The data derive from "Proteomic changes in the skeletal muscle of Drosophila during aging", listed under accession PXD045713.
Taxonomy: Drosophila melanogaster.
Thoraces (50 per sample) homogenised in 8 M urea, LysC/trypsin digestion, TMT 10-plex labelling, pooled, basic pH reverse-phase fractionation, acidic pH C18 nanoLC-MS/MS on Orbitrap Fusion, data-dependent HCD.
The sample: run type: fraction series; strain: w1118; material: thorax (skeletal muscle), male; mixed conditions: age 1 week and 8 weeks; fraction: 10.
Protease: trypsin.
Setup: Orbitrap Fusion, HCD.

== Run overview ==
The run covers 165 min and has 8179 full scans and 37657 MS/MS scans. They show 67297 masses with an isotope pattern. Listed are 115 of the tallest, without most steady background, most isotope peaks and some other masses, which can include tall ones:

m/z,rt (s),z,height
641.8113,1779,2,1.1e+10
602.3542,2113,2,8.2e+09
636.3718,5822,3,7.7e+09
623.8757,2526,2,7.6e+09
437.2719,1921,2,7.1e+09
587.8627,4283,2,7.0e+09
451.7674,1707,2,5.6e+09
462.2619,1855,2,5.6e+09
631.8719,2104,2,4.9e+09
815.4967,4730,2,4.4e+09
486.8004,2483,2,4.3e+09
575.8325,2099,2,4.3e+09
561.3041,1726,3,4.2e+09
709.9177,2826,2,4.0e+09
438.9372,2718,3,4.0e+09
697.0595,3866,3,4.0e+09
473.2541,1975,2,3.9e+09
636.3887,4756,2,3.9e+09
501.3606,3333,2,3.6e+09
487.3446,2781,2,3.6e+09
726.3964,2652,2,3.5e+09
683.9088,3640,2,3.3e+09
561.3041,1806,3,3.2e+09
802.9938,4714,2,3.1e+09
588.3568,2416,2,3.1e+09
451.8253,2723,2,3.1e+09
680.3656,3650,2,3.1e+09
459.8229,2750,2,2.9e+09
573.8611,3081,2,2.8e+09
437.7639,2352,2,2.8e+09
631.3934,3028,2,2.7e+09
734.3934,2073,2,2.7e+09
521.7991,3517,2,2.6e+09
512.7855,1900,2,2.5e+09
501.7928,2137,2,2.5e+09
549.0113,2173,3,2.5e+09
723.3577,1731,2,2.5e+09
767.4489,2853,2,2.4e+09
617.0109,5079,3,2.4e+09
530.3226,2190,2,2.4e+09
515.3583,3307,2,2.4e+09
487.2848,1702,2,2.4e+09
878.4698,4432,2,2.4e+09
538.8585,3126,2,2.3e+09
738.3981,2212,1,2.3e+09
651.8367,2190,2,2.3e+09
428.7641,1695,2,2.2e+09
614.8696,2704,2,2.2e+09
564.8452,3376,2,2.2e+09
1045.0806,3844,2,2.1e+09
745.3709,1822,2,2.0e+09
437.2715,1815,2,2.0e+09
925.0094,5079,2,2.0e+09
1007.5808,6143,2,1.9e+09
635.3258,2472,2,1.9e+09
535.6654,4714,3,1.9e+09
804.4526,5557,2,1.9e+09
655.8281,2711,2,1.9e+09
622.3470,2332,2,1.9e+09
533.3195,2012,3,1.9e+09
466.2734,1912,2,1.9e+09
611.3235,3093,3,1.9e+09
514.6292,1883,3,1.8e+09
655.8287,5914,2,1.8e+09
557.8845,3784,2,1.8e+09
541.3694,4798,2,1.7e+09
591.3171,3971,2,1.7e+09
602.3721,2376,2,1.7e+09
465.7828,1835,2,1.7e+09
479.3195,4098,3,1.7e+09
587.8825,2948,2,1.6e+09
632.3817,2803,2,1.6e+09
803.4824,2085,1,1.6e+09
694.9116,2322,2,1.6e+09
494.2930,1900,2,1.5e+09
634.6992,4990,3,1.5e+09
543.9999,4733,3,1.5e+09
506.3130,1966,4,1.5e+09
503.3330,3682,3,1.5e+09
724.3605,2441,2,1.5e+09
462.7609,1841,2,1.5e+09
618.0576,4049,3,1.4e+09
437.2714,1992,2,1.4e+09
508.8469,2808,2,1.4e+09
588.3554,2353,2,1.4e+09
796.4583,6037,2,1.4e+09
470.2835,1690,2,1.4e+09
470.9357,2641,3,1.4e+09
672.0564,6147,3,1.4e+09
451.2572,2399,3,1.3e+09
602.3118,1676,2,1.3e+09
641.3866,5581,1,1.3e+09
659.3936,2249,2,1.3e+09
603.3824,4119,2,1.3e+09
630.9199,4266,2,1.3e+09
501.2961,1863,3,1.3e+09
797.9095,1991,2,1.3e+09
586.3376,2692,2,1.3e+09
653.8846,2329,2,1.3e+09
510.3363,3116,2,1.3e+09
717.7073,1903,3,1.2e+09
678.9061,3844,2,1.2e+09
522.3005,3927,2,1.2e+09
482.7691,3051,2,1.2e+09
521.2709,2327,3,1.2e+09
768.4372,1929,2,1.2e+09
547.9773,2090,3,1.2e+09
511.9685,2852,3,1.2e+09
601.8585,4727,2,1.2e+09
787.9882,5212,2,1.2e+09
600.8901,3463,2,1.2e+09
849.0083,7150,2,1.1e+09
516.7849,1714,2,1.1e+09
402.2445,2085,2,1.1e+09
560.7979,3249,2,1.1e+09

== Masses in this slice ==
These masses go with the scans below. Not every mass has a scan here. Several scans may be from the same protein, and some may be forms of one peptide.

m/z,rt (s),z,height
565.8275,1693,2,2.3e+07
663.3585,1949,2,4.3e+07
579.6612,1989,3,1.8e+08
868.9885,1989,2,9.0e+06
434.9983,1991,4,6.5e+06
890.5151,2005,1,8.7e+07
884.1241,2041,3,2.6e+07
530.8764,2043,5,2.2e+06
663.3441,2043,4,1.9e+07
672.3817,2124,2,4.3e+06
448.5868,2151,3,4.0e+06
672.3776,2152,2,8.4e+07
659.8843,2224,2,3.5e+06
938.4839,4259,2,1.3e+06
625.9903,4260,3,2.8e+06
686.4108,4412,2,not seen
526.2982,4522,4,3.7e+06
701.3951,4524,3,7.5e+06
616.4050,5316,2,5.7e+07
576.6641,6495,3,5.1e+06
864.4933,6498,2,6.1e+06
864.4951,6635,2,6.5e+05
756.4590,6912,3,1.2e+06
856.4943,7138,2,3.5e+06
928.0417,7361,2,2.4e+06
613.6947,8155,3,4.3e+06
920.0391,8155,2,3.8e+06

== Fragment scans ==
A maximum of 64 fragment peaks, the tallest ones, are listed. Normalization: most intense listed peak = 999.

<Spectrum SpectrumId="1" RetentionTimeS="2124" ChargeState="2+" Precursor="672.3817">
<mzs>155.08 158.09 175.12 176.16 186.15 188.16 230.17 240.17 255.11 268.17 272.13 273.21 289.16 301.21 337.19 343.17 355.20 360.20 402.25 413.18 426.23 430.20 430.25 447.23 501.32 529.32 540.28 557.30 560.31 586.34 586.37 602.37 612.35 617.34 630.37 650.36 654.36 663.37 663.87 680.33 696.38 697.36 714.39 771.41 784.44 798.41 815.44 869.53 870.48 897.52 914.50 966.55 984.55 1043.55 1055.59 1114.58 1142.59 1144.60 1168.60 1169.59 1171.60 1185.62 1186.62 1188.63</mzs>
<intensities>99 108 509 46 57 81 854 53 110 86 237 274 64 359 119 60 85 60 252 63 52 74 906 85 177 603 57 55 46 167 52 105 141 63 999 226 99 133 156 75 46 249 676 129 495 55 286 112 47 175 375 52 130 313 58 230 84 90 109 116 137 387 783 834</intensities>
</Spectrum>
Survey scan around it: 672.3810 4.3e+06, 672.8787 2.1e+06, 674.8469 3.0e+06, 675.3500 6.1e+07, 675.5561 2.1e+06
Interpreted peaks:
630.37 b4+
430.25 b2+
230.17 cleaved tag
714.39 y7+
529.32 b3+
175.12 y1+
784.44 b6+
914.50 y9+
301.21 b1+
1043.55 y10+
815.44 y8+
273.21 a1+
402.25 a2+
697.36 y7-NH3+
272.13 y2-NH3+
501.32 a3+
897.52 b7+
663.87 precursor-NH3++
612.35 b4-H2O+
663.37 precursor-H2O++
984.55 b8+
869.53 a7+
158.09 y1-NH3+
602.37 a4+
155.08 internal-PG
268.17 internal-PGL
447.23 y4+
355.20 internal-VTPG
430.20 y4-NH3+
289.16 y2+
617.34 y6+
343.17 y3-NH3+
360.20 y3+
1055.59 b9+
540.28 internal-PGLSAN
798.41 y8-NH3+
966.55 b8-H2O+
426.23 internal-PGLSA
560.31 y5+
696.38 y7-H2O+
Possible identities:
  (tmt)-AEVTPGLSANR (90%)

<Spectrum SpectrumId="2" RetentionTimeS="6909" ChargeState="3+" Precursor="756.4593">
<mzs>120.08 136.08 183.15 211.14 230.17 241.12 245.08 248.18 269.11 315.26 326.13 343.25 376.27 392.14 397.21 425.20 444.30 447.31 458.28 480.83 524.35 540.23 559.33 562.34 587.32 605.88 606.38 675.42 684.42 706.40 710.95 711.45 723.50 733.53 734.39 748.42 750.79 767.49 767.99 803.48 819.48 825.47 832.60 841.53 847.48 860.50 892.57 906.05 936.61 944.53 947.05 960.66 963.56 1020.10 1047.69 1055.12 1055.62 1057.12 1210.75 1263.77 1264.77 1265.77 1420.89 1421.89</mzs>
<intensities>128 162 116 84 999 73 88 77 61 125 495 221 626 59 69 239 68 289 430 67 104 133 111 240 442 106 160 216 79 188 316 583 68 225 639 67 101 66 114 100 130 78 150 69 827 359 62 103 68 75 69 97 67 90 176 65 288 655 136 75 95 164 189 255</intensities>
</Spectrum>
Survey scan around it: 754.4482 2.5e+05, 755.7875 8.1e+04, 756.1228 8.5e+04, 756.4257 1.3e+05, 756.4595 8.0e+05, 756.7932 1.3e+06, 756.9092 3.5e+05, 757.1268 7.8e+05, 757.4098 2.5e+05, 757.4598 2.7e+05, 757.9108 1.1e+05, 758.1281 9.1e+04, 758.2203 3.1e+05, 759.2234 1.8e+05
Interpreted peaks:
230.17 cleaved tag
847.48 b5+
734.39 b4+
376.27 y1+
587.32 b3+
458.28 b2+
710.95 y8++
1421.89 y8+ isotope
733.53 y2+
343.25 b1+
1420.89 y8+
706.40 a4+
1047.69 y5+
136.08 immonium Y
832.60 y3+
1210.75 y6+
819.48 a5+
120.08 immonium F
315.26 a1+
183.15 internal-LP-CO
767.99 y9++ isotope
559.33 a3+
605.88 y6++
524.35 y5++
750.79 precursor-NH3+++
960.66 y4+
245.08 internal-DE
211.14 internal-LP
944.53 b6+
480.83 y4++
767.49 y9++
392.14 internal-DEF
Possible identities:
  (tmt)-LDEFLPIYSQVK(tmt)K(tmt) (99%)

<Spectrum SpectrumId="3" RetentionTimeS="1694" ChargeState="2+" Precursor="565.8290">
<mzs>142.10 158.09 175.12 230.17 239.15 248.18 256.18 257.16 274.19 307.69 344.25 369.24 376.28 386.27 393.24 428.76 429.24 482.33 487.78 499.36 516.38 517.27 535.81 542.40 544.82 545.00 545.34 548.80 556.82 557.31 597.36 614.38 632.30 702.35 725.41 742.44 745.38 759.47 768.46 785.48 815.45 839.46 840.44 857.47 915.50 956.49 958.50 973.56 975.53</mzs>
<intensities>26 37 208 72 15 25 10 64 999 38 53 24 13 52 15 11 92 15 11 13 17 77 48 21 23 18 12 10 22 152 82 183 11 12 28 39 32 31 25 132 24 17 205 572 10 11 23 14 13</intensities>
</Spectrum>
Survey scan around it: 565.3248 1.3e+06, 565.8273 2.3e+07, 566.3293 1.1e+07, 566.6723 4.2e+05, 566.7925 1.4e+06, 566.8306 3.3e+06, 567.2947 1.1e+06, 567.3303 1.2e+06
Interpreted peaks:
274.19 y2+
857.47 b5+
175.12 y1+
840.44 b5-NH3+
614.38 b3+
557.31 precursor-NH3++
429.24 b5++
597.36 b3-NH3+
517.27 y4+
230.17 cleaved tag
257.16 y2-NH3+
386.27 b1+
742.44 b4+
158.09 y1-NH3+
745.38 y6+
725.41 b4-NH3+
556.82 precursor-H2O++
839.46 b5-H2O+
482.33 b2-NH3+
499.36 b2+
632.30 y5+
256.18 y2-H2O+
Possible identities:
  (tmt)-RLDQDVR (99%)

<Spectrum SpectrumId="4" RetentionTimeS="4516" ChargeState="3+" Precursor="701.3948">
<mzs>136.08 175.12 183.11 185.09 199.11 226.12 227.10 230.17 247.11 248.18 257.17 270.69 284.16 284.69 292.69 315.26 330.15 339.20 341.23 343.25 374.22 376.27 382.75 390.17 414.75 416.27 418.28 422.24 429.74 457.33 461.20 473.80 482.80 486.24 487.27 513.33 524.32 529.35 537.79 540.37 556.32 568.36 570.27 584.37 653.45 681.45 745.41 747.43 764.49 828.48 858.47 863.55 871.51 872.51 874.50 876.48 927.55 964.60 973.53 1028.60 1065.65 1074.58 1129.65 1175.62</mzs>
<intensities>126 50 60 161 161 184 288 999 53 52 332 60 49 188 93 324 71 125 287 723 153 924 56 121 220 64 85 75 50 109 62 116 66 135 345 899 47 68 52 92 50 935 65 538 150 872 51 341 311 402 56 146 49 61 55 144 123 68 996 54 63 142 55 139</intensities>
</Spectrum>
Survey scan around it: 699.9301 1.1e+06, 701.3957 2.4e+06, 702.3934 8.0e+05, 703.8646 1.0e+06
Interpreted peaks:
230.17 cleaved tag
973.53 y6+
568.36 b3+
376.27 y1+
513.33 y2+
681.45 b4+
343.25 b1+
584.37 y3+
828.48 b5+
487.27 y6++
747.43 y4+
257.17 y2++
315.26 a1+
764.49 b5-CH4SO+
227.10 internal-PE
226.12 internal-PQ
199.11 internal-TP
374.22 y4++
653.45 a4+
863.55 b6-CH4SO+
876.48 y5+
1074.58 y7+
1175.62 y8+
486.24 internal-PQLM(ox)
136.08 immonium Y
339.20 internal-PQL
927.55 b6+
390.17 internal-PEY
292.69 y3++
540.37 a3+
964.60 b7-CH4SO+
1065.65 b8-CH4SO+
461.20 internal-PEYA
858.47 y5-H2O+
1129.65 b8+
1028.60 b7+
247.11 internal-M(ox)V
537.79 y7++
429.74 y5-H2O++
Possible identities:
  (tmt)-IPQLM(ox)VTTPEYAHK(tmt) (99%)

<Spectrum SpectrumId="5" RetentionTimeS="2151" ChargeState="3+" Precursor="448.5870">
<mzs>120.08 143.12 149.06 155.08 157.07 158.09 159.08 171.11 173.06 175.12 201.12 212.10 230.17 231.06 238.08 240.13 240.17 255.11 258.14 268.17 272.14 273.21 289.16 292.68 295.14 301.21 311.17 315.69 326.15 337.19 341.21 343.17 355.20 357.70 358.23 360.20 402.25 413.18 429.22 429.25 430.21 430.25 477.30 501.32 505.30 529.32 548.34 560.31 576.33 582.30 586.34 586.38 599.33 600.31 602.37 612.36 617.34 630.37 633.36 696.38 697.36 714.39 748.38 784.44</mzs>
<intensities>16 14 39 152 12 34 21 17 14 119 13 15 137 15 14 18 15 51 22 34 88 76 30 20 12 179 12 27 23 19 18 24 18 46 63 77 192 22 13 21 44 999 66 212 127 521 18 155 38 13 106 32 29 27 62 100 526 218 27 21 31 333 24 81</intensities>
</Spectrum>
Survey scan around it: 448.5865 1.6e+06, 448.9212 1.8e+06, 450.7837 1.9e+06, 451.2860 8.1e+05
The same neutral mass as scan 1, at another charge and at about the same time. Shared peaks include scan 1's b4+, b6+, y1+, y2+, y3+, y5+, y6+ and y7+.
Interpreted peaks:
430.25 b2+
617.34 y6+
529.32 b3+
714.39 y7+
630.37 b4+
501.32 a3+
402.25 a2+
301.21 b1+
560.31 y5+
155.08 internal-PG
230.17 cleaved tag
175.12 y1+
612.36 b4-H2O+
272.14 y2-NH3+
784.44 b6+
360.20 y3+
273.21 a1+
602.37 a4+
357.70 y7++
430.21 y4-NH3+
158.09 y1-NH3+
268.17 internal-PGL
697.36 y7-NH3+
289.16 y2+
599.33 y6-H2O+
600.31 y6-NH3+
343.17 y3-NH3+
258.14 internal-GLS
696.38 y7-H2O+
159.08 internal-SA
240.13 internal-GLS-H2O
355.20 internal-VTPG
171.11 internal-GL
143.12 internal-GL-CO
429.22 y4-H2O+
201.12 internal-VT
Possible identities:
  (tmt)-AEVTPGLSANR (99%)

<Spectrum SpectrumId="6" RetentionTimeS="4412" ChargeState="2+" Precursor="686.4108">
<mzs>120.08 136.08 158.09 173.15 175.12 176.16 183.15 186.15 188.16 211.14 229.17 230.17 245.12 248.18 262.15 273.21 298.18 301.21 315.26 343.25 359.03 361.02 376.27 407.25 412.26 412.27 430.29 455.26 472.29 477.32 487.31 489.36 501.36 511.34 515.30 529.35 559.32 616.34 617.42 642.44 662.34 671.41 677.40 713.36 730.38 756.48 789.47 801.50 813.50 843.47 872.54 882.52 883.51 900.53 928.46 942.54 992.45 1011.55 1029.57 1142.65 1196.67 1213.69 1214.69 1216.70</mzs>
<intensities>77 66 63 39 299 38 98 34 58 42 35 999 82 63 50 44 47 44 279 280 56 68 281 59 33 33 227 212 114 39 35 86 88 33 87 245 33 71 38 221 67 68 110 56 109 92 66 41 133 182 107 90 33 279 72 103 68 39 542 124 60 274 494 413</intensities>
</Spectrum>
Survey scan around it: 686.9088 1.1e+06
Interpreted peaks:
230.17 cleaved tag
1029.57 y10+
175.12 y1+
343.25 b1+
315.26 a1+
900.53 b7+
529.35 b3+
430.29 b2+
642.44 b4+
455.26 y4-NH3+
843.47 y8+
813.50 b6+
472.29 y4+
677.40 precursor-H2O++
730.38 y7+
872.54 a7+
942.54 y9+
183.15 internal-PL-CO
756.48 b5+
882.52 b7-H2O+
501.36 a3+
245.12 y2-NH3+
616.34 y6+
158.09 y1-NH3+
713.36 y7-NH3+
262.15 y2+
298.18 internal-SPL
211.14 internal-PL
1011.55 y10-H2O+
559.32 y5+
412.27 b2-H2O+
511.34 b3-H2O+
883.51 b7-NH3+
Possible identities:
  (tmt)-ISVLNGSPLSR (99%)

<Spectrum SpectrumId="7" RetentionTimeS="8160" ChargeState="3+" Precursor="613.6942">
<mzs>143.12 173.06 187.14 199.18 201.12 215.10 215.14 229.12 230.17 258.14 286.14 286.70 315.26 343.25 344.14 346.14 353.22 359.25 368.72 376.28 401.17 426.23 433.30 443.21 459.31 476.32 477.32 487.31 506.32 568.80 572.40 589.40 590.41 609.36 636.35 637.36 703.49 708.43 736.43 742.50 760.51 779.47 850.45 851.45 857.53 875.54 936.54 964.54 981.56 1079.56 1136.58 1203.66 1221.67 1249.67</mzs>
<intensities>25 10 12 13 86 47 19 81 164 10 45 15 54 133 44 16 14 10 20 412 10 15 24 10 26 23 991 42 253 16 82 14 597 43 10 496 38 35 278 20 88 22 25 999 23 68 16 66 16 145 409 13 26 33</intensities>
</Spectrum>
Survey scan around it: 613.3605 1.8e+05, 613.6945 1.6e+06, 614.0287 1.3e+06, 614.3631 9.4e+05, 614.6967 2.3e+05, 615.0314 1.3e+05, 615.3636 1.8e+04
Interpreted peaks:
851.45 b5+
477.32 y2+
590.41 y3+
637.36 b3+
376.28 y1+
1136.58 b8+
736.43 b4+
506.32 b2+
230.17 cleaved tag
1079.56 b7+
343.25 b1+
760.51 y5+
201.12 internal-DI-CO
572.40 y3-H2O+
229.12 internal-DI
875.54 y6+
964.54 b6+
315.26 a1+
215.10 internal-VD
286.14 internal-IDG
344.14 internal-DID
609.36 a3+
703.49 y4+
708.43 a4+
1249.67 b9+
459.31 y2-H2O+
1221.67 a9+
857.53 y6-H2O+
742.50 y5-H2O+
215.14 internal-LT
346.14 internal-MVD
936.54 a6+
286.70 y3-H2O++
187.14 internal-LT-CO
443.21 internal-VDID
173.06 internal-DG
401.17 internal-DIDG
359.25 y1-NH3+
Possible identities:
  (tmt)-IYMVDIDGLLTK(tmt) (99%)

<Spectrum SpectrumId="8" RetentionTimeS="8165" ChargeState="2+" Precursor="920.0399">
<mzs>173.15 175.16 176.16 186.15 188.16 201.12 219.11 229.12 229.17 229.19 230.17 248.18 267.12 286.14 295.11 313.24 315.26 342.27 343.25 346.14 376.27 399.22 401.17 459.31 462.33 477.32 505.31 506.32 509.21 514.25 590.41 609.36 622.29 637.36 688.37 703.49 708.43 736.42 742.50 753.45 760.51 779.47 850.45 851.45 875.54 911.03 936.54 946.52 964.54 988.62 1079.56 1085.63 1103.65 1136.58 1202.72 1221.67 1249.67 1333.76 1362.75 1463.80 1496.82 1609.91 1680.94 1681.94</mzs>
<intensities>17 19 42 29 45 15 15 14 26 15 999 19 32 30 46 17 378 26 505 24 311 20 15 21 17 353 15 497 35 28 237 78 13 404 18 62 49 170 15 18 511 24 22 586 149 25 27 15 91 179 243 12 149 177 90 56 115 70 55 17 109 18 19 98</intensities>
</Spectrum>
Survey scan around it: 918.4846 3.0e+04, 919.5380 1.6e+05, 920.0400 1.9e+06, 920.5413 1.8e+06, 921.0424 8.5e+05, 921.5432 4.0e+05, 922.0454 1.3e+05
Same neutral mass as scan 7, in a different charge state and at about the same time. The peaks in common include that scan's b8+, b9+, y1+, y2+, y3+, y4+, y5+ and y6+.
Interpreted peaks:
230.17 cleaved tag
851.45 b5+
760.51 y5+
343.25 b1+
506.32 b2+
637.36 b3+
315.26 a1+
477.32 y2+
376.27 y1+
1079.56 b7+
590.41 y3+
988.62 y7+
1136.58 b8+
736.42 b4+
1103.65 y8+
875.54 y6+
1249.67 b9+
1496.82 y11+
964.54 b6+
1202.72 y9+
609.36 a3+
1333.76 y10+
703.49 y4+
1221.67 a9+
1362.75 b10+
708.43 a4+
295.11 internal-YM
509.21 internal-YMVD
267.12 internal-YM-CO
286.14 internal-IDG
936.54 a6+
911.03 precursor-H2O++
346.14 internal-MVD
459.31 y2-H2O+
399.22 internal-IDGL
1463.80 b11+
742.50 y5-H2O+
401.17 internal-DIDG
946.52 b6-H2O+
201.12 internal-DI-CO
229.12 internal-DI
1085.63 y8-H2O+
Possible identities:
  (tmt)-IYMVDIDGLLTK(tmt) (99%)

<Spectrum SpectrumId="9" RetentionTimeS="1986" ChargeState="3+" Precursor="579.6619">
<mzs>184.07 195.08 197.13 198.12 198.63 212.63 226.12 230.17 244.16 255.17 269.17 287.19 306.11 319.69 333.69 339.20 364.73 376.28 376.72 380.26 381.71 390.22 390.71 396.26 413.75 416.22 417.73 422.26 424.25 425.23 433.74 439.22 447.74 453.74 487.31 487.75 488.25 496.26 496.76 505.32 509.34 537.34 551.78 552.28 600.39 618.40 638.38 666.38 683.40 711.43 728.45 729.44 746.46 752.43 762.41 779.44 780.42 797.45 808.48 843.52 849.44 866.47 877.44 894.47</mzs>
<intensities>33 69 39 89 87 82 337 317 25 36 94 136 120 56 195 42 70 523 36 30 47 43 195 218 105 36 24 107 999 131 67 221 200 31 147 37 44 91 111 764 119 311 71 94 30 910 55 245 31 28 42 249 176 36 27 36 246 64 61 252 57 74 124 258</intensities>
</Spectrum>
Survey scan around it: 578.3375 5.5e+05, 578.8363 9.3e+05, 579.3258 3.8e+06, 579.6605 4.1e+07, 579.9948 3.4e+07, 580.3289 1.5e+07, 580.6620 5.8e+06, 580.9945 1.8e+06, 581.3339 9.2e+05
Interpreted peaks:
424.25 b2+
618.40 y3+
505.32 y2+
376.28 y1+
226.12 internal-PQ
230.17 cleaved tag
537.34 b3+
894.47 b6+
843.52 y5+
729.44 y4-NH3+
780.42 b5+
666.38 b4+
439.22 b6-NH3++
396.26 a2+
447.74 b6++
390.71 b5++
333.69 b4++
746.46 y4+
487.31 y2-H2O+
287.19 b1+
877.44 b6-NH3+
509.34 a3+
496.76 b7++ isotope
422.26 y5++
413.75 y5-NH3++
269.17 b3++
552.28 b8-NH3++ isotope
496.26 b7++
198.12 internal-PQ-CO
212.63 b2++
866.47 a6+
551.78 b8-NH3++
364.73 y4-H2O++
638.38 a4+
381.71 b5-H2O++
488.25 b7-NH3++ isotope
728.45 y4-H2O+
339.20 internal-PQL
487.75 b7-NH3++
752.43 a5+
600.39 y3-H2O+
762.41 b5-H2O+
244.16 y2-H2O++
Possible identities:
  (tmt)-GHLENNPQLEK(tmt) (99%)

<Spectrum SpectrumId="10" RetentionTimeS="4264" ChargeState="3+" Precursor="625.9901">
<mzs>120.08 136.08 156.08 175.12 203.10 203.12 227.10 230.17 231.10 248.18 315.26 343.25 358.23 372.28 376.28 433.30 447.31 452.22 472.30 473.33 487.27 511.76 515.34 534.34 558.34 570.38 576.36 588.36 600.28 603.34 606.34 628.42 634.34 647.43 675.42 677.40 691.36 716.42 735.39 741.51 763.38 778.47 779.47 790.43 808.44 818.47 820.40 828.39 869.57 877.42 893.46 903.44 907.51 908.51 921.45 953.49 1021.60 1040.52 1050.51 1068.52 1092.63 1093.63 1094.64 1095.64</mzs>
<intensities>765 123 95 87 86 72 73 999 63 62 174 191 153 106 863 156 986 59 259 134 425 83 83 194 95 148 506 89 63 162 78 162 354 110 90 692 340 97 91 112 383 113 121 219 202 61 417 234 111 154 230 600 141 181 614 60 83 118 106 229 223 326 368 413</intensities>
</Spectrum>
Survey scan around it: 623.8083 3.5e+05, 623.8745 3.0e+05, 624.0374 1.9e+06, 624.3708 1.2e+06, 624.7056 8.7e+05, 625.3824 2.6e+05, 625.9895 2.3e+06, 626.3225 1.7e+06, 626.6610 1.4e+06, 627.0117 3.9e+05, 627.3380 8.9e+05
Interpreted peaks:
230.17 cleaved tag
447.31 y2+
376.28 y1+
120.08 immonium F
677.40 y4+
921.45 b6+
903.44 b6-H2O+
576.36 y3+
487.27 b2+
820.40 b5+
763.38 b4+
634.34 b3+
893.46 a6+
1068.52 b7+
790.43 y5-H2O+
808.44 y5+
358.23 b1+
1040.52 a7+
1050.51 b7-H2O+
558.34 y3-H2O+
735.39 a4+
203.10 internal-TE-CO
606.34 a3+
231.10 internal-TE
Possible identities:
  (tmt)-QEFEGTFMTEAK(tmt) (99%)

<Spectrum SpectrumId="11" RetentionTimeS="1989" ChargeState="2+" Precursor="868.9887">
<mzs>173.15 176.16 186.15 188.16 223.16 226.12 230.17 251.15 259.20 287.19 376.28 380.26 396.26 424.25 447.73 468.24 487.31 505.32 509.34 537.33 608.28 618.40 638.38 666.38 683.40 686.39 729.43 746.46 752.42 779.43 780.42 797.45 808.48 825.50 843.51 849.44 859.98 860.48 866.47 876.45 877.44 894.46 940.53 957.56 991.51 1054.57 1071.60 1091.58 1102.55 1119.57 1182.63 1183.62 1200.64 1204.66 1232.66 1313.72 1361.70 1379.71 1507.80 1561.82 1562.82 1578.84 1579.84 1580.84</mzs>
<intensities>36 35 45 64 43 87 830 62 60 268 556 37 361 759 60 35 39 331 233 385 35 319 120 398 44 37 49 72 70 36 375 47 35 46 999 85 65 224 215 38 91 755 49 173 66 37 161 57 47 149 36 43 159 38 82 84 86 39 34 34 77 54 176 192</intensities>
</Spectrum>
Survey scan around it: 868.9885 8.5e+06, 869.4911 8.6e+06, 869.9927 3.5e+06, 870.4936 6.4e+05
The same neutral mass as scan 9, at another charge and at about the same time. Recurring here: that scan's b5+, b6+, b6++, y1+, y2+, y3+, y4+ and y5+.
Interpreted peaks:
843.51 y5+
230.17 cleaved tag
424.25 b2+
894.46 b6+
376.28 y1+
666.38 b4+
537.33 b3+
780.42 b5+
396.26 a2+
505.32 y2+
618.40 y3+
287.19 b1+
509.34 a3+
860.48 precursor-NH3++
866.47 a6+
957.56 y6+
1071.60 y7+
1200.64 y8+
1119.57 b8+
638.38 a4+
877.44 b6-NH3+
226.12 internal-PQ
1361.70 b10+
1313.72 y9+
1232.66 b9+
746.46 y4+
752.42 a5+
991.51 b7+
859.98 precursor-H2O++
251.15 internal-HL
447.73 b6++
259.20 a1+
1091.58 a8+
940.53 y6-NH3+
729.43 y4-NH3+
1102.55 b8-NH3+
825.50 y5-H2O+
223.16 internal-HL-CO
1183.62 y8-NH3+
487.31 y2-H2O+
1204.66 a9+
876.45 b6-H2O+
1054.57 y7-NH3+
1182.63 y8-H2O+
468.24 internal-PQLE
Possible identities:
  (tmt)-GHLENNPQLEK(tmt) (99%)

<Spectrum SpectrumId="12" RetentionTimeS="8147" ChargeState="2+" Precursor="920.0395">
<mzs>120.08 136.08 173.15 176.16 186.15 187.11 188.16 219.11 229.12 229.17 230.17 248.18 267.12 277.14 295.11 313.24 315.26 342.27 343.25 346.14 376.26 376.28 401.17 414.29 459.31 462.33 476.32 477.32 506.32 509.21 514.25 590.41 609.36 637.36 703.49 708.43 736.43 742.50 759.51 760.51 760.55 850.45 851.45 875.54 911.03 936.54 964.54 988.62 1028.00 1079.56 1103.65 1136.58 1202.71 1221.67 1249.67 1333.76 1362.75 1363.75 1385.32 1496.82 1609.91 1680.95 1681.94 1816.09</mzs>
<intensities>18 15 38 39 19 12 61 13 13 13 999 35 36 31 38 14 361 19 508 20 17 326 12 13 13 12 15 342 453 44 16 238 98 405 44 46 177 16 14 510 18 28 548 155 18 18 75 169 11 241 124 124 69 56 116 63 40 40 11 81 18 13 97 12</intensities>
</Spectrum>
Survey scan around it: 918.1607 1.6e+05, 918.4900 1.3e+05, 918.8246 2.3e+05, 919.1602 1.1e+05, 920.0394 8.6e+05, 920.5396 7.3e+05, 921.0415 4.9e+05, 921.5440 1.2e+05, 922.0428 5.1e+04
The same precursor as scan 8 and at about the same time. Shared peaks include that scan's y4+, y5+, y6+, y7+, y8+, y9+, y10+ and y11+.
Interpreted peaks:
230.17 cleaved tag
851.45 b5+
760.51 y5+
343.25 b1+
506.32 b2+
637.36 b3+
315.26 a1+
477.32 y2+
376.28 y1+
1079.56 b7+
590.41 y3+
736.43 b4+
988.62 y7+
875.54 y6+
1103.65 y8+
1136.58 b8+
1249.67 b9+
609.36 a3+
1496.82 y11+
964.54 b6+
1202.71 y9+
1333.76 y10+
1221.67 a9+
708.43 a4+
509.21 internal-YMVD
703.49 y4+
1363.75 b10+ isotope
1362.75 b10+
295.11 internal-YM
267.12 internal-YM-CO
346.14 internal-MVD
936.54 a6+
911.03 precursor-H2O++
742.50 y5-H2O+
136.08 immonium Y
459.31 y2-H2O+
229.12 internal-DI
401.17 internal-DIDG
Possible identities:
  (tmt)-IYMVDIDGLLTK(tmt) (99%)

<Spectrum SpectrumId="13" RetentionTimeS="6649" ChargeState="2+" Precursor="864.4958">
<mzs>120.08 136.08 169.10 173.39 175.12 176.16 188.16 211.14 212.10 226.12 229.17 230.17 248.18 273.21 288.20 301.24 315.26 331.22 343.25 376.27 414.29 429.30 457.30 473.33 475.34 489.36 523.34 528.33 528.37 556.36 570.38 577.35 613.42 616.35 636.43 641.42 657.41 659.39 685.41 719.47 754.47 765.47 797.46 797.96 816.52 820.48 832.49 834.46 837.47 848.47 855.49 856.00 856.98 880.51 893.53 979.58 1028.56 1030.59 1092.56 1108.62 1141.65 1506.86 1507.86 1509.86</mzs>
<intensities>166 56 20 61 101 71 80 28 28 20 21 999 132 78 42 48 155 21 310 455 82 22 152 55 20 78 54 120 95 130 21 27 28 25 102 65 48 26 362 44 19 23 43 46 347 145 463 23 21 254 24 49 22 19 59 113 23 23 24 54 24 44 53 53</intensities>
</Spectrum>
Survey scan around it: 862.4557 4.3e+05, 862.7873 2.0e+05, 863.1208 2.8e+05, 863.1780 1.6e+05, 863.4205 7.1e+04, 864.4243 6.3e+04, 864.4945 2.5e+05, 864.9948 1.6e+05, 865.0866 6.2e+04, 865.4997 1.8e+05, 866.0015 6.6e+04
Interpreted peaks:
230.17 cleaved tag
832.49 precursor-CH4SO++
376.27 y1+
685.41 b4+
816.52 y5-CH4SO+
343.25 b1+
848.47 b5+
120.08 immonium F
315.26 a1+
457.30 b2+
820.48 a5+
556.36 b3+
979.58 y6-CH4SO+
636.43 y3+
528.37 a3+
136.08 immonium Y
523.34 y2+
1108.62 y7-CH4SO+
856.00 precursor-H2O++ isotope
657.41 a4+
719.47 y4-CH4SO+
855.49 precursor-H2O++
1092.56 b7+
1141.65 b8-CH4SO+
1028.56 b7-CH4SO+
429.30 a2+
880.51 y5+
Possible identities:
  (tmt)-LNVEYPM(ox)LFK(tmt) (99%)

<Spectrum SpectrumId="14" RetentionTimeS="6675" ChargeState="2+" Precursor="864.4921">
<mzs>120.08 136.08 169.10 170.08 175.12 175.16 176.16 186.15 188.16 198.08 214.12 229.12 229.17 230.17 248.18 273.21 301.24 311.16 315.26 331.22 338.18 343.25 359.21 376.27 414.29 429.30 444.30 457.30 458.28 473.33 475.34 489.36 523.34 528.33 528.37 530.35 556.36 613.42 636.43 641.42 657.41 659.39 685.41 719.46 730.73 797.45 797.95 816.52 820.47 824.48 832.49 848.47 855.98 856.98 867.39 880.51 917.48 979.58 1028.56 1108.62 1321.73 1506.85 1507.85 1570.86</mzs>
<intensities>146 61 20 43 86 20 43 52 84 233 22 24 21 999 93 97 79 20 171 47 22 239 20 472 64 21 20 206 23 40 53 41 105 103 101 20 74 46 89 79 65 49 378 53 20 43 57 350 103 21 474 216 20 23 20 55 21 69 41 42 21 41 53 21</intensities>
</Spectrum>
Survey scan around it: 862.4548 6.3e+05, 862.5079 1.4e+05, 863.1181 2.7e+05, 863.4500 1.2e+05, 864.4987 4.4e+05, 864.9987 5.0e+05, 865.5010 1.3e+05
The same precursor as scan 13 and at about the same time. The peaks in common include that scan's b2+, b3+, b4+, b5+, y1+, y2+, y3+ and y5+.
Interpreted peaks:
230.17 cleaved tag
832.49 precursor-CH4SO++
376.27 y1+
685.41 b4+
816.52 y5-CH4SO+
343.25 b1+
848.47 b5+
457.30 b2+
315.26 a1+
120.08 immonium F
523.34 y2+
820.47 a5+
528.37 a3+
636.43 y3+
556.36 b3+
979.58 y6-CH4SO+
657.41 a4+
136.08 immonium Y
880.51 y5+
719.46 y4-CH4SO+
1108.62 y7-CH4SO+
1028.56 b7-CH4SO+
1321.73 y9-CH4SO+
429.30 a2+
855.98 precursor-NH3++
Possible identities:
  (tmt)-LNVEYPM(ox)LFK(tmt) (99%)

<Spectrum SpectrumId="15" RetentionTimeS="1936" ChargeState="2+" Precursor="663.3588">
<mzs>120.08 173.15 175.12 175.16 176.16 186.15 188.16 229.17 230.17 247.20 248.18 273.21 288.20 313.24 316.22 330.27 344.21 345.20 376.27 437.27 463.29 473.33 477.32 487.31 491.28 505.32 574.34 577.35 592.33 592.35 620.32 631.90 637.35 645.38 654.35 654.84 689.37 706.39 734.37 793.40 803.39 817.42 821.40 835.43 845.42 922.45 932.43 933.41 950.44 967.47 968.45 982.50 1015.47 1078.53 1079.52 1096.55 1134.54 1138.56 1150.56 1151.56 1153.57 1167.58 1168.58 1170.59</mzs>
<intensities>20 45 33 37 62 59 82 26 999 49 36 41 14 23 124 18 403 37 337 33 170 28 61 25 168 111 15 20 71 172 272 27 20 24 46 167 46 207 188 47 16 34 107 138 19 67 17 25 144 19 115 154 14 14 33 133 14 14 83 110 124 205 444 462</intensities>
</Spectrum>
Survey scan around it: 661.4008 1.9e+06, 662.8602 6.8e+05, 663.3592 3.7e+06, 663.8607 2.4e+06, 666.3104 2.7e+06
Interpreted peaks:
230.17 cleaved tag
344.21 b1+
376.27 y1+
620.32 b3+
706.39 y4+
734.37 b4+
592.35 y3+
463.29 a2+
491.28 b2+
654.84 precursor-NH3++
982.50 y6+
950.44 b6+
835.43 y5+
316.22 a1+
505.32 y2+
821.40 b5+
592.33 a3+
922.45 a6+
793.40 a5+
689.37 y4-NH3+
654.35 precursor-H2O++
817.42 y5-H2O+
487.31 y2-H2O+
933.41 b6-NH3+
120.08 immonium F
932.43 b6-H2O+
803.39 b5-H2O+
574.34 y3-H2O+
Possible identities:
  (tmt)-NFENSEK(tmt) (99%)

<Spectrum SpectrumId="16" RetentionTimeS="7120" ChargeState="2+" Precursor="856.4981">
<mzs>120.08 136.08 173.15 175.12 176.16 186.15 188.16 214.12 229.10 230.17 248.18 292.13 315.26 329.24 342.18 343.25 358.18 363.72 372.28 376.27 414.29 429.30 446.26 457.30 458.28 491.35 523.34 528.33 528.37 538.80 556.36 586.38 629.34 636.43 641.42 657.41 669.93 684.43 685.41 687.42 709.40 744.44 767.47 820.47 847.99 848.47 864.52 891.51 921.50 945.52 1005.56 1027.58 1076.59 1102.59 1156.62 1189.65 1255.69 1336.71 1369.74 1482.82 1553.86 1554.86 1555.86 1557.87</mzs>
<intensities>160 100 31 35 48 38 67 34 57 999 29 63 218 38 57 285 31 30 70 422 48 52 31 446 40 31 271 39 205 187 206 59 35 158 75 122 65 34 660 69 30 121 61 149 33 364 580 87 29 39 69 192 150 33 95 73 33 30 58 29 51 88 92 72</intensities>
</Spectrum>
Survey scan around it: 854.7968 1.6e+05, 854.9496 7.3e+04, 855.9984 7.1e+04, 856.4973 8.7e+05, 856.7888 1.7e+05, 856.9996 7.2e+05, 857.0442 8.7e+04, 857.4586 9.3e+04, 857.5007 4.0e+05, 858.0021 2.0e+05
Against scan 14, this peptide measures about 15.99 Da lighter. Recurring here: scan 14's b1+, b2+, b3+, b4+, b5+, y1+, y2+ and y3+. Moved by the same mass: scan 14's y5+ to 864.52.
Interpreted peaks:
230.17 cleaved tag
685.41 b4+
864.52 y5+
457.30 b2+
376.27 y1+
848.47 b5+
343.25 b1+
523.34 y2+
315.26 a1+
556.36 b3+
528.37 a3+
1027.58 y6+
120.08 immonium F
636.43 y3+
820.47 a5+
657.41 a4+
136.08 immonium Y
1156.62 y7+
1189.65 b8+
767.47 y4+
1369.74 y9+
229.10 internal-PM
342.18 internal-PML
429.30 a2+
945.52 b6+
214.12 internal-NV
1255.69 y8+
847.99 precursor-NH3++
1336.71 b9+
Possible identities:
  (tmt)-LNVEYPMLFK(tmt) (99%)

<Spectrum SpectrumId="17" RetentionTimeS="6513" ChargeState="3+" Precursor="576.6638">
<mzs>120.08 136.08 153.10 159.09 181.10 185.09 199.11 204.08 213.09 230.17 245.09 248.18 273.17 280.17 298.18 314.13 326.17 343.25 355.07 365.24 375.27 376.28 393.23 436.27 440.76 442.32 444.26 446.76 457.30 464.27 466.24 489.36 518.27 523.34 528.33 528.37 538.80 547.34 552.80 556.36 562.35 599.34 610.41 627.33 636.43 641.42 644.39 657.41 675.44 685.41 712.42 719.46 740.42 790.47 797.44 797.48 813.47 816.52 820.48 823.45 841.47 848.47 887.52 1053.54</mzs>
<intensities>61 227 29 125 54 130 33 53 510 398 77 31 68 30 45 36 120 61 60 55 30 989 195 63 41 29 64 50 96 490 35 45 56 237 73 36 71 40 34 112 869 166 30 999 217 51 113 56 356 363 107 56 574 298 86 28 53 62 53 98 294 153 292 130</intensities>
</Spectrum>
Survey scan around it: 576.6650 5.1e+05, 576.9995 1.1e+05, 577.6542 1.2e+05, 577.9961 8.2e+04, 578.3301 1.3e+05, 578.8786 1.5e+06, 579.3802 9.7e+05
The same neutral mass as scan 14, at another charge, but 3 min earlier. Recurring here: scan 14's b1+, b2+, b3+, b4+, b5+, y1+, y2+ and y3+.
Interpreted peaks:
376.28 y1+
230.17 cleaved tag
685.41 b4+
523.34 y2+
136.08 immonium Y
636.43 y3+
848.47 b5+
556.36 b3+
457.30 b2+
816.52 y5-CH4SO+
343.25 b1+
120.08 immonium F
657.41 a4+
719.46 y4-CH4SO+
820.48 a5+
440.76 y5++
528.37 a3+
Possible identities:
  (tmt)-LNVEYPM(ox)LFK(tmt) (99%)

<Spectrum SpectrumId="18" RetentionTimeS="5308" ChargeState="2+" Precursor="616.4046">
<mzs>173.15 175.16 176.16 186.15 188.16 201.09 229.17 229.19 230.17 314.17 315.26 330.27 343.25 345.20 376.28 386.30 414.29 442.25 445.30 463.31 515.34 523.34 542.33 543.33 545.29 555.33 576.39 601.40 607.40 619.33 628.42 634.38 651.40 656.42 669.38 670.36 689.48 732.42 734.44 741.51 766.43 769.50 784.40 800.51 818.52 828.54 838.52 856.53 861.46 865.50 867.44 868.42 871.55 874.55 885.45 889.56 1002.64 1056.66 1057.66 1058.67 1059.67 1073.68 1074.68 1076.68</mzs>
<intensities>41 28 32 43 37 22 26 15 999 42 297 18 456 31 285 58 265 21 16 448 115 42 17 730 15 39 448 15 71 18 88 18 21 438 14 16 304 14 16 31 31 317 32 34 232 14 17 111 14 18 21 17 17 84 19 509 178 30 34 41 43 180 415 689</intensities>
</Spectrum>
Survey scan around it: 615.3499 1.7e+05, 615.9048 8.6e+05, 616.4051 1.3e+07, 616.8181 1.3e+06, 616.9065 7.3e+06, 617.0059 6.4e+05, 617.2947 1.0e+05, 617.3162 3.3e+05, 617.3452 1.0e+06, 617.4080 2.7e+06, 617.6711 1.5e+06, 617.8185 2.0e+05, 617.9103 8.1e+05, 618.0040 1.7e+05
Interpreted peaks:
230.17 cleaved tag
543.33 b3+
889.56 y6+
343.25 b1+
463.31 y2+
576.39 y3+
656.42 b4+
769.50 b5+
689.48 y4+
315.26 a1+
376.28 y1+
414.29 b2+
818.52 y5+
515.34 a3+
856.53 b6+
628.42 a4+
607.40 precursor-H2O++
386.30 a2+
314.17 internal-AEI
800.51 y5-H2O+
741.51 a5+
201.09 internal-AE
871.55 y6-H2O+
838.52 b6-H2O+
445.30 y2-H2O+
828.54 a6+
Possible identities:
  (tmt)-LAEILSK(tmt) (90%)
  (tmt)-LAELISK(tmt) (10%)
The sequence fits with Ile and with Leu.
Probable second peptide in the scan: (tmt)-DPLNDTVVDQFK(tmt), charge 3, m/z 617.01; its peaks: b2+ 442.25, y2+ 523.34, b3+ 555.33, y3+ 651.40, b4+ 669.38, y4+ 766.43, b5+ 784.40, y5+ 865.50, b6+ 885.45

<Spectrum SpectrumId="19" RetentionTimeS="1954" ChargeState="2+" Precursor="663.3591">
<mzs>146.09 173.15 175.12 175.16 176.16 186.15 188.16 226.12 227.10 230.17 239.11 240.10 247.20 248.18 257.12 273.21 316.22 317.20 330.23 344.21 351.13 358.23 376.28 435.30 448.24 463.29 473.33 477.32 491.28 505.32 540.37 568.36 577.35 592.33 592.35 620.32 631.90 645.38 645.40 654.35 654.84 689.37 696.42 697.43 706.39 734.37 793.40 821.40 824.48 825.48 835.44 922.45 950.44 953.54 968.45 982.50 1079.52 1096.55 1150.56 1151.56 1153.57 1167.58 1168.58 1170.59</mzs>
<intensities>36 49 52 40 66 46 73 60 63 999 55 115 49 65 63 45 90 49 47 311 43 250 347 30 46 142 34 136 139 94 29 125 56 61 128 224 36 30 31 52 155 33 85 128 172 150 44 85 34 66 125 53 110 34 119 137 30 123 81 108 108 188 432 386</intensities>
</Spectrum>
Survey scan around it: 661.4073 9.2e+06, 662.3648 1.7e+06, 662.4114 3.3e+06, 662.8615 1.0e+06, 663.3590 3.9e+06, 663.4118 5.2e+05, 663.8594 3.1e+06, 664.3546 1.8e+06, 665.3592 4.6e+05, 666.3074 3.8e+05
Same precursor as scan 15 and at about the same time. Recurring here: scan 15's b5+, b6+, y1+, y2+, y3+, y4+, y5+ and y6+.
Interpreted peaks:
230.17 cleaved tag
376.28 y1+
344.21 b1+
620.32 b3+
706.39 y4+
654.84 precursor-NH3++
734.37 b4+
463.29 a2+
491.28 b2+
982.50 y6+
592.35 y3+
835.44 y5+
950.44 b6+
505.32 y2+
316.22 a1+
821.40 b5+
592.33 a3+
922.45 a6+
654.35 precursor-H2O++
793.40 a5+
689.37 y4-NH3+
Possible identities:
  (tmt)-NFENSEK(tmt) (99%)

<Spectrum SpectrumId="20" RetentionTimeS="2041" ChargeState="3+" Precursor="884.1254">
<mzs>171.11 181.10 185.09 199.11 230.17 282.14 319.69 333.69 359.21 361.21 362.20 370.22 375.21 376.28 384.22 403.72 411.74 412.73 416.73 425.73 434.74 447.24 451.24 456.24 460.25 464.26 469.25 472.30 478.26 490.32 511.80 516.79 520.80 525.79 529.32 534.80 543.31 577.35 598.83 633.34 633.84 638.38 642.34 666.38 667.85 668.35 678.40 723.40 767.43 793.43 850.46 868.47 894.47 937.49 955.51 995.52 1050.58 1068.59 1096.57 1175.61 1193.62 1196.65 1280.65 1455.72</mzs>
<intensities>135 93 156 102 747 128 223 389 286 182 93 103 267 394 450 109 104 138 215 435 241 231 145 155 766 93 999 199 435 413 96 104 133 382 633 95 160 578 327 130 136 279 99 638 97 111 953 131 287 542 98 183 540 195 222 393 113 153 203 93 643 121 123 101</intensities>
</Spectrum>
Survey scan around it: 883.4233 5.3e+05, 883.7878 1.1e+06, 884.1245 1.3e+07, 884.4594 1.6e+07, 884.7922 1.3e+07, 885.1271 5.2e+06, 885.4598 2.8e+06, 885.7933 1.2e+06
Interpreted peaks:
469.25 b7-H2O++
678.40 y4+
230.17 cleaved tag
1193.62 y9+
666.38 b4+
529.32 b3+
577.35 y3+
793.43 y5+
894.47 y6+
384.22 b5++
425.73 b6-H2O++
478.26 b7++
490.32 y2+
376.28 y1+
995.52 y7+
333.69 b4++
525.79 b8-H2O++
598.83 b9++
767.43 b5+
359.21 b1+
638.38 a4+
375.21 b5-H2O++
434.74 b6++
955.51 b7+
1096.57 y8+
472.30 b2+
937.49 b7-H2O+
868.47 b6+
185.09 internal-SP
1068.59 b8+
633.84 b10-H2O++ isotope
171.11 internal-LG
633.34 b10-H2O++
1280.65 y10+
1196.65 b9+
1050.58 b8-H2O+
199.11 internal-PT
642.34 b10++
850.46 b6-H2O+
534.80 b8++
181.10 internal-PT-H2O
1175.61 y9-H2O+
Possible identities:
  (tmt)-ELGHTTSLQSSSPTTTDTSNK(tmt) (99%)

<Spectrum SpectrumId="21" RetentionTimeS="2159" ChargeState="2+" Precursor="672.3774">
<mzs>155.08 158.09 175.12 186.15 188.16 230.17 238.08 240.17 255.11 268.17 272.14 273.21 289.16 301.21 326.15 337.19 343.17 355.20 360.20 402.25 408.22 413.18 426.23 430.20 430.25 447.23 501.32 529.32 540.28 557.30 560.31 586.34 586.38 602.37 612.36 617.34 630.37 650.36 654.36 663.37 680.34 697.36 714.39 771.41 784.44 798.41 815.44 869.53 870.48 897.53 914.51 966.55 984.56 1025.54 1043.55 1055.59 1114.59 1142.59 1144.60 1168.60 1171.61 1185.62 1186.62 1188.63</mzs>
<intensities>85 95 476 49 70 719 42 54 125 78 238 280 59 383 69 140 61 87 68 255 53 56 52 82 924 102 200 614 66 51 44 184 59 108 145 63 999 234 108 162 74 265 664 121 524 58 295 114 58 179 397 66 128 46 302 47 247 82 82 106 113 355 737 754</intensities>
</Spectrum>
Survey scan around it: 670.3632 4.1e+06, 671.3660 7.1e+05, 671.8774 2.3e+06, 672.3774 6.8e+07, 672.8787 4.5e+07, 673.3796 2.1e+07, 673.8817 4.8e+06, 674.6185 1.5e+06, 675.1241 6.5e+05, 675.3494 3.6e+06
The same neutral mass as scan 5, in a different charge state and at about the same time. Recurring here: that scan's b4+, b6+, y1+, y2+, y3+, y5+, y6+ and y7+.
Interpreted peaks:
630.37 b4+
430.25 b2+
230.17 cleaved tag
714.39 y7+
529.32 b3+
784.44 b6+
175.12 y1+
914.51 y9+
301.21 b1+
1043.55 y10+
815.44 y8+
273.21 a1+
697.36 y7-NH3+
402.25 a2+
272.14 y2-NH3+
501.32 a3+
897.53 b7+
663.37 precursor-H2O++
612.36 b4-H2O+
984.56 b8+
869.53 a7+
602.37 a4+
447.23 y4+
158.09 y1-NH3+
355.20 internal-VTPG
155.08 internal-PG
430.20 y4-NH3+
268.17 internal-PGL
360.20 y3+
966.55 b8-H2O+
540.28 internal-PGLSAN
617.34 y6+
343.17 y3-NH3+
289.16 y2+
798.41 y8-NH3+
408.22 y8++
426.23 internal-PGLSA
1055.59 b9+
1025.54 y10-H2O+
560.31 y5+
Possible identities:
  (tmt)-AEVTPGLSANR (99%)

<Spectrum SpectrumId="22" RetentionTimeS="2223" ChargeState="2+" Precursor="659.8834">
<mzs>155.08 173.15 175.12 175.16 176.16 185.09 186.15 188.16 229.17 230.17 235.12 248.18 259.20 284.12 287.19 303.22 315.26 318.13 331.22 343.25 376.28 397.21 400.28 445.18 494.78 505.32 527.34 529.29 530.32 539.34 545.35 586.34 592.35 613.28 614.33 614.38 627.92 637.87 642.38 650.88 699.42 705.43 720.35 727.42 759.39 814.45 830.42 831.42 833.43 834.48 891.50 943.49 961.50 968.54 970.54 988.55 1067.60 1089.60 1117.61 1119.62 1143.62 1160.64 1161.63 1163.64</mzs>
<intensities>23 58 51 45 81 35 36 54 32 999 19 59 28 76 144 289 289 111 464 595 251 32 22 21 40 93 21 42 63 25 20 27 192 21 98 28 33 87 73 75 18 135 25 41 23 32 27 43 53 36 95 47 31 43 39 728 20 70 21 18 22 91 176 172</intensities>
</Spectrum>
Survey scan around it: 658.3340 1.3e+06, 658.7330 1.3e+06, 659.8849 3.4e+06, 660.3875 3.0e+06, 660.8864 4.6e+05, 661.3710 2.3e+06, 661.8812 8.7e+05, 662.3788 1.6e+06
Interpreted peaks:
230.17 cleaved tag
988.55 y7+
331.22 b1+
303.22 a1+
376.28 y1+
592.35 y3+
705.43 y4+
614.33 b4+
891.50 y6+
505.32 y2+
284.12 internal-PGE
650.88 precursor-H2O++
943.49 b7+
727.42 b5+
494.78 y7++
970.54 y7-H2O+
834.48 y5+
397.21 internal-PGEL
814.45 b6+
586.34 a4+
400.28 a2+
613.28 internal-PGELSE
699.42 a5+
Possible identities:
  (tmt)-TPGELSEK(tmt) (99%)

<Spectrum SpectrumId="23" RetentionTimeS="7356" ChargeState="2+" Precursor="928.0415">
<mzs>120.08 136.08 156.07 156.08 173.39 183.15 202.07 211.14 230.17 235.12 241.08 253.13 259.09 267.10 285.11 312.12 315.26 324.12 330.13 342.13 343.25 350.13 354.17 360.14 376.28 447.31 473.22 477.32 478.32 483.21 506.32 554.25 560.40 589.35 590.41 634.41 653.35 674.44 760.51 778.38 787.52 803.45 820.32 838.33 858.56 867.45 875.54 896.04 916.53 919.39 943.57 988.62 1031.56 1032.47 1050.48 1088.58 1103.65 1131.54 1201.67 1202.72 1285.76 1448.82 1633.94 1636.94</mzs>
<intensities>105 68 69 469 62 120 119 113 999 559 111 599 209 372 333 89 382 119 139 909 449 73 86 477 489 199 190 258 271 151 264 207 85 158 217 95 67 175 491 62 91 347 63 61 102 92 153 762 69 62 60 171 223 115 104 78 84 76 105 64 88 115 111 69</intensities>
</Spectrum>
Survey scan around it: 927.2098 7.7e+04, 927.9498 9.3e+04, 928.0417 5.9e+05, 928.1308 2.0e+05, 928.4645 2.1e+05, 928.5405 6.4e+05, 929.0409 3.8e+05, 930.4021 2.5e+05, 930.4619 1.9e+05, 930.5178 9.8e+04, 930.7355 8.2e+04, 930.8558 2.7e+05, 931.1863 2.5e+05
Against scan 8, the neutral mass is about 16.00 Da heavier. The peaks in common include scan 8's y1+, y2+, y3+, y5+, y6+, y7+, y8+ and y9+. Moved by the same mass: that scan's b3+ to 653.35, b5+ to 867.45.
Interpreted peaks:
230.17 cleaved tag
896.04 precursor-CH4SO++
760.51 y5+
376.28 y1+
343.25 b1+
315.26 a1+
803.45 b5-CH4SO+
478.32 a2+
506.32 b2+
477.32 y2+
1031.56 b7-CH4SO+
590.41 y3+
988.62 y7+
589.35 b3-CH4SO+
875.54 y6+
1448.82 y11-CH4SO+
1201.67 b9-CH4SO+
867.45 b5+
1285.76 y10-CH4SO+
1103.65 y8+
1088.58 b8-CH4SO+
916.53 b6-CH4SO+
136.08 immonium Y
653.35 b3+
1202.72 y9+
Possible identities:
  (tmt)-IYM(ox)VDIDGLLTK(tmt) (90%)

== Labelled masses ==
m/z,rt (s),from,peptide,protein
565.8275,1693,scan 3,(tmt)-RLDQDVR,bsf
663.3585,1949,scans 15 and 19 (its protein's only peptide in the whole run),(tmt)-NFENSEK(tmt),ClpX (rests on one peptide)
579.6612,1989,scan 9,(tmt)-GHLENNPQLEK(tmt),RpLP0
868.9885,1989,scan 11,(tmt)-GHLENNPQLEK(tmt),RpLP0
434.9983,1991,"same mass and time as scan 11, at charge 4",(tmt)-GHLENNPQLEK(tmt),RpLP0
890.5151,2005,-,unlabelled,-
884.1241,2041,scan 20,(tmt)-ELGHTTSLQSSSPTTTDTSNK(tmt),Transporter (Q6NND1)
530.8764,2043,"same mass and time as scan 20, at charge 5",(tmt)-ELGHTTSLQSSSPTTTDTSNK(tmt),Transporter (Q6NND1)
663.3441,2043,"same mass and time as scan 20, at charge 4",(tmt)-ELGHTTSLQSSSPTTTDTSNK(tmt),Transporter (Q6NND1)
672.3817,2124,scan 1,(tmt)-AEVTPGLSANR,Cyp28d1
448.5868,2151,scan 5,(tmt)-AEVTPGLSANR,Cyp28d1
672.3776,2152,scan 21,(tmt)-AEVTPGLSANR,Cyp28d1
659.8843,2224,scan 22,(tmt)-TPGELSEK(tmt),Transporter (Q6NND1)
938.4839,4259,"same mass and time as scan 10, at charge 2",(tmt)-QEFEGTFMTEAK(tmt),slo
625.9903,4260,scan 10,(tmt)-QEFEGTFMTEAK(tmt),slo
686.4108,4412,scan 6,(tmt)-ISVLNGSPLSR,slo
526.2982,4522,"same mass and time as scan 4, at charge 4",(tmt)-IPQLM(ox)VTTPEYAHK(tmt),Cyp28d1
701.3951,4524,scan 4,(tmt)-IPQLM(ox)VTTPEYAHK(tmt),Cyp28d1
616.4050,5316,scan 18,(tmt)-LAEILSK(tmt),bsf
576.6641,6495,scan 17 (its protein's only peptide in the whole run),(tmt)-LNVEYPM(ox)LFK(tmt),Ufd1 (rests on one peptide)
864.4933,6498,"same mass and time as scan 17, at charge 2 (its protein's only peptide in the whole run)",(tmt)-LNVEYPM(ox)LFK(tmt),Ufd1 (rests on one peptide)
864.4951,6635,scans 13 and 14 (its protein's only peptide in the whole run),(tmt)-LNVEYPM(ox)LFK(tmt),Ufd1 (rests on one peptide)
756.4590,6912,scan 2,(tmt)-LDEFLPIYSQVK(tmt)K(tmt),Mlc1
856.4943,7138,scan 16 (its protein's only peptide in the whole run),(tmt)-LNVEYPMLFK(tmt),Ufd1 (rests on one peptide)
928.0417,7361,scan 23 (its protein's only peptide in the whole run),(tmt)-IYM(ox)VDIDGLLTK(tmt),Men-b (rests on one peptide)
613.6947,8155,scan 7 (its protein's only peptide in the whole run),(tmt)-IYMVDIDGLLTK(tmt),Men-b (rests on one peptide)
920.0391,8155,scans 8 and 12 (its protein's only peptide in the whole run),(tmt)-IYMVDIDGLLTK(tmt),Men-b (rests on one peptide)

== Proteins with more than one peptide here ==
- Scans 1, 4, 5 and 21: 2 peptides of Probable cytochrome P450 28d1 (Cyp28d1, Q9VMT5). These scans cover residues 81-94 and 137-147 of its 502 residues.
- Scans 3 and 18: 2 peptides of Leucine-rich PPR motif-containing protein, mitochondrial (bsf, Q9VJ86). These scans cover residues 67-73 and 999-1005 of its 1412 residues.
- Scans 6 and 10: 2 peptides of Calcium-activated potassium channel slowpoke (slo, Q03720). These scans cover residues 101-112 and 890-900 of its 1200 residues.
- Scans 20 and 22: 2 peptides of Transporter (CG1732, Q6NND1). These scans cover residues 26-46 and 597-604 of its 636 residues.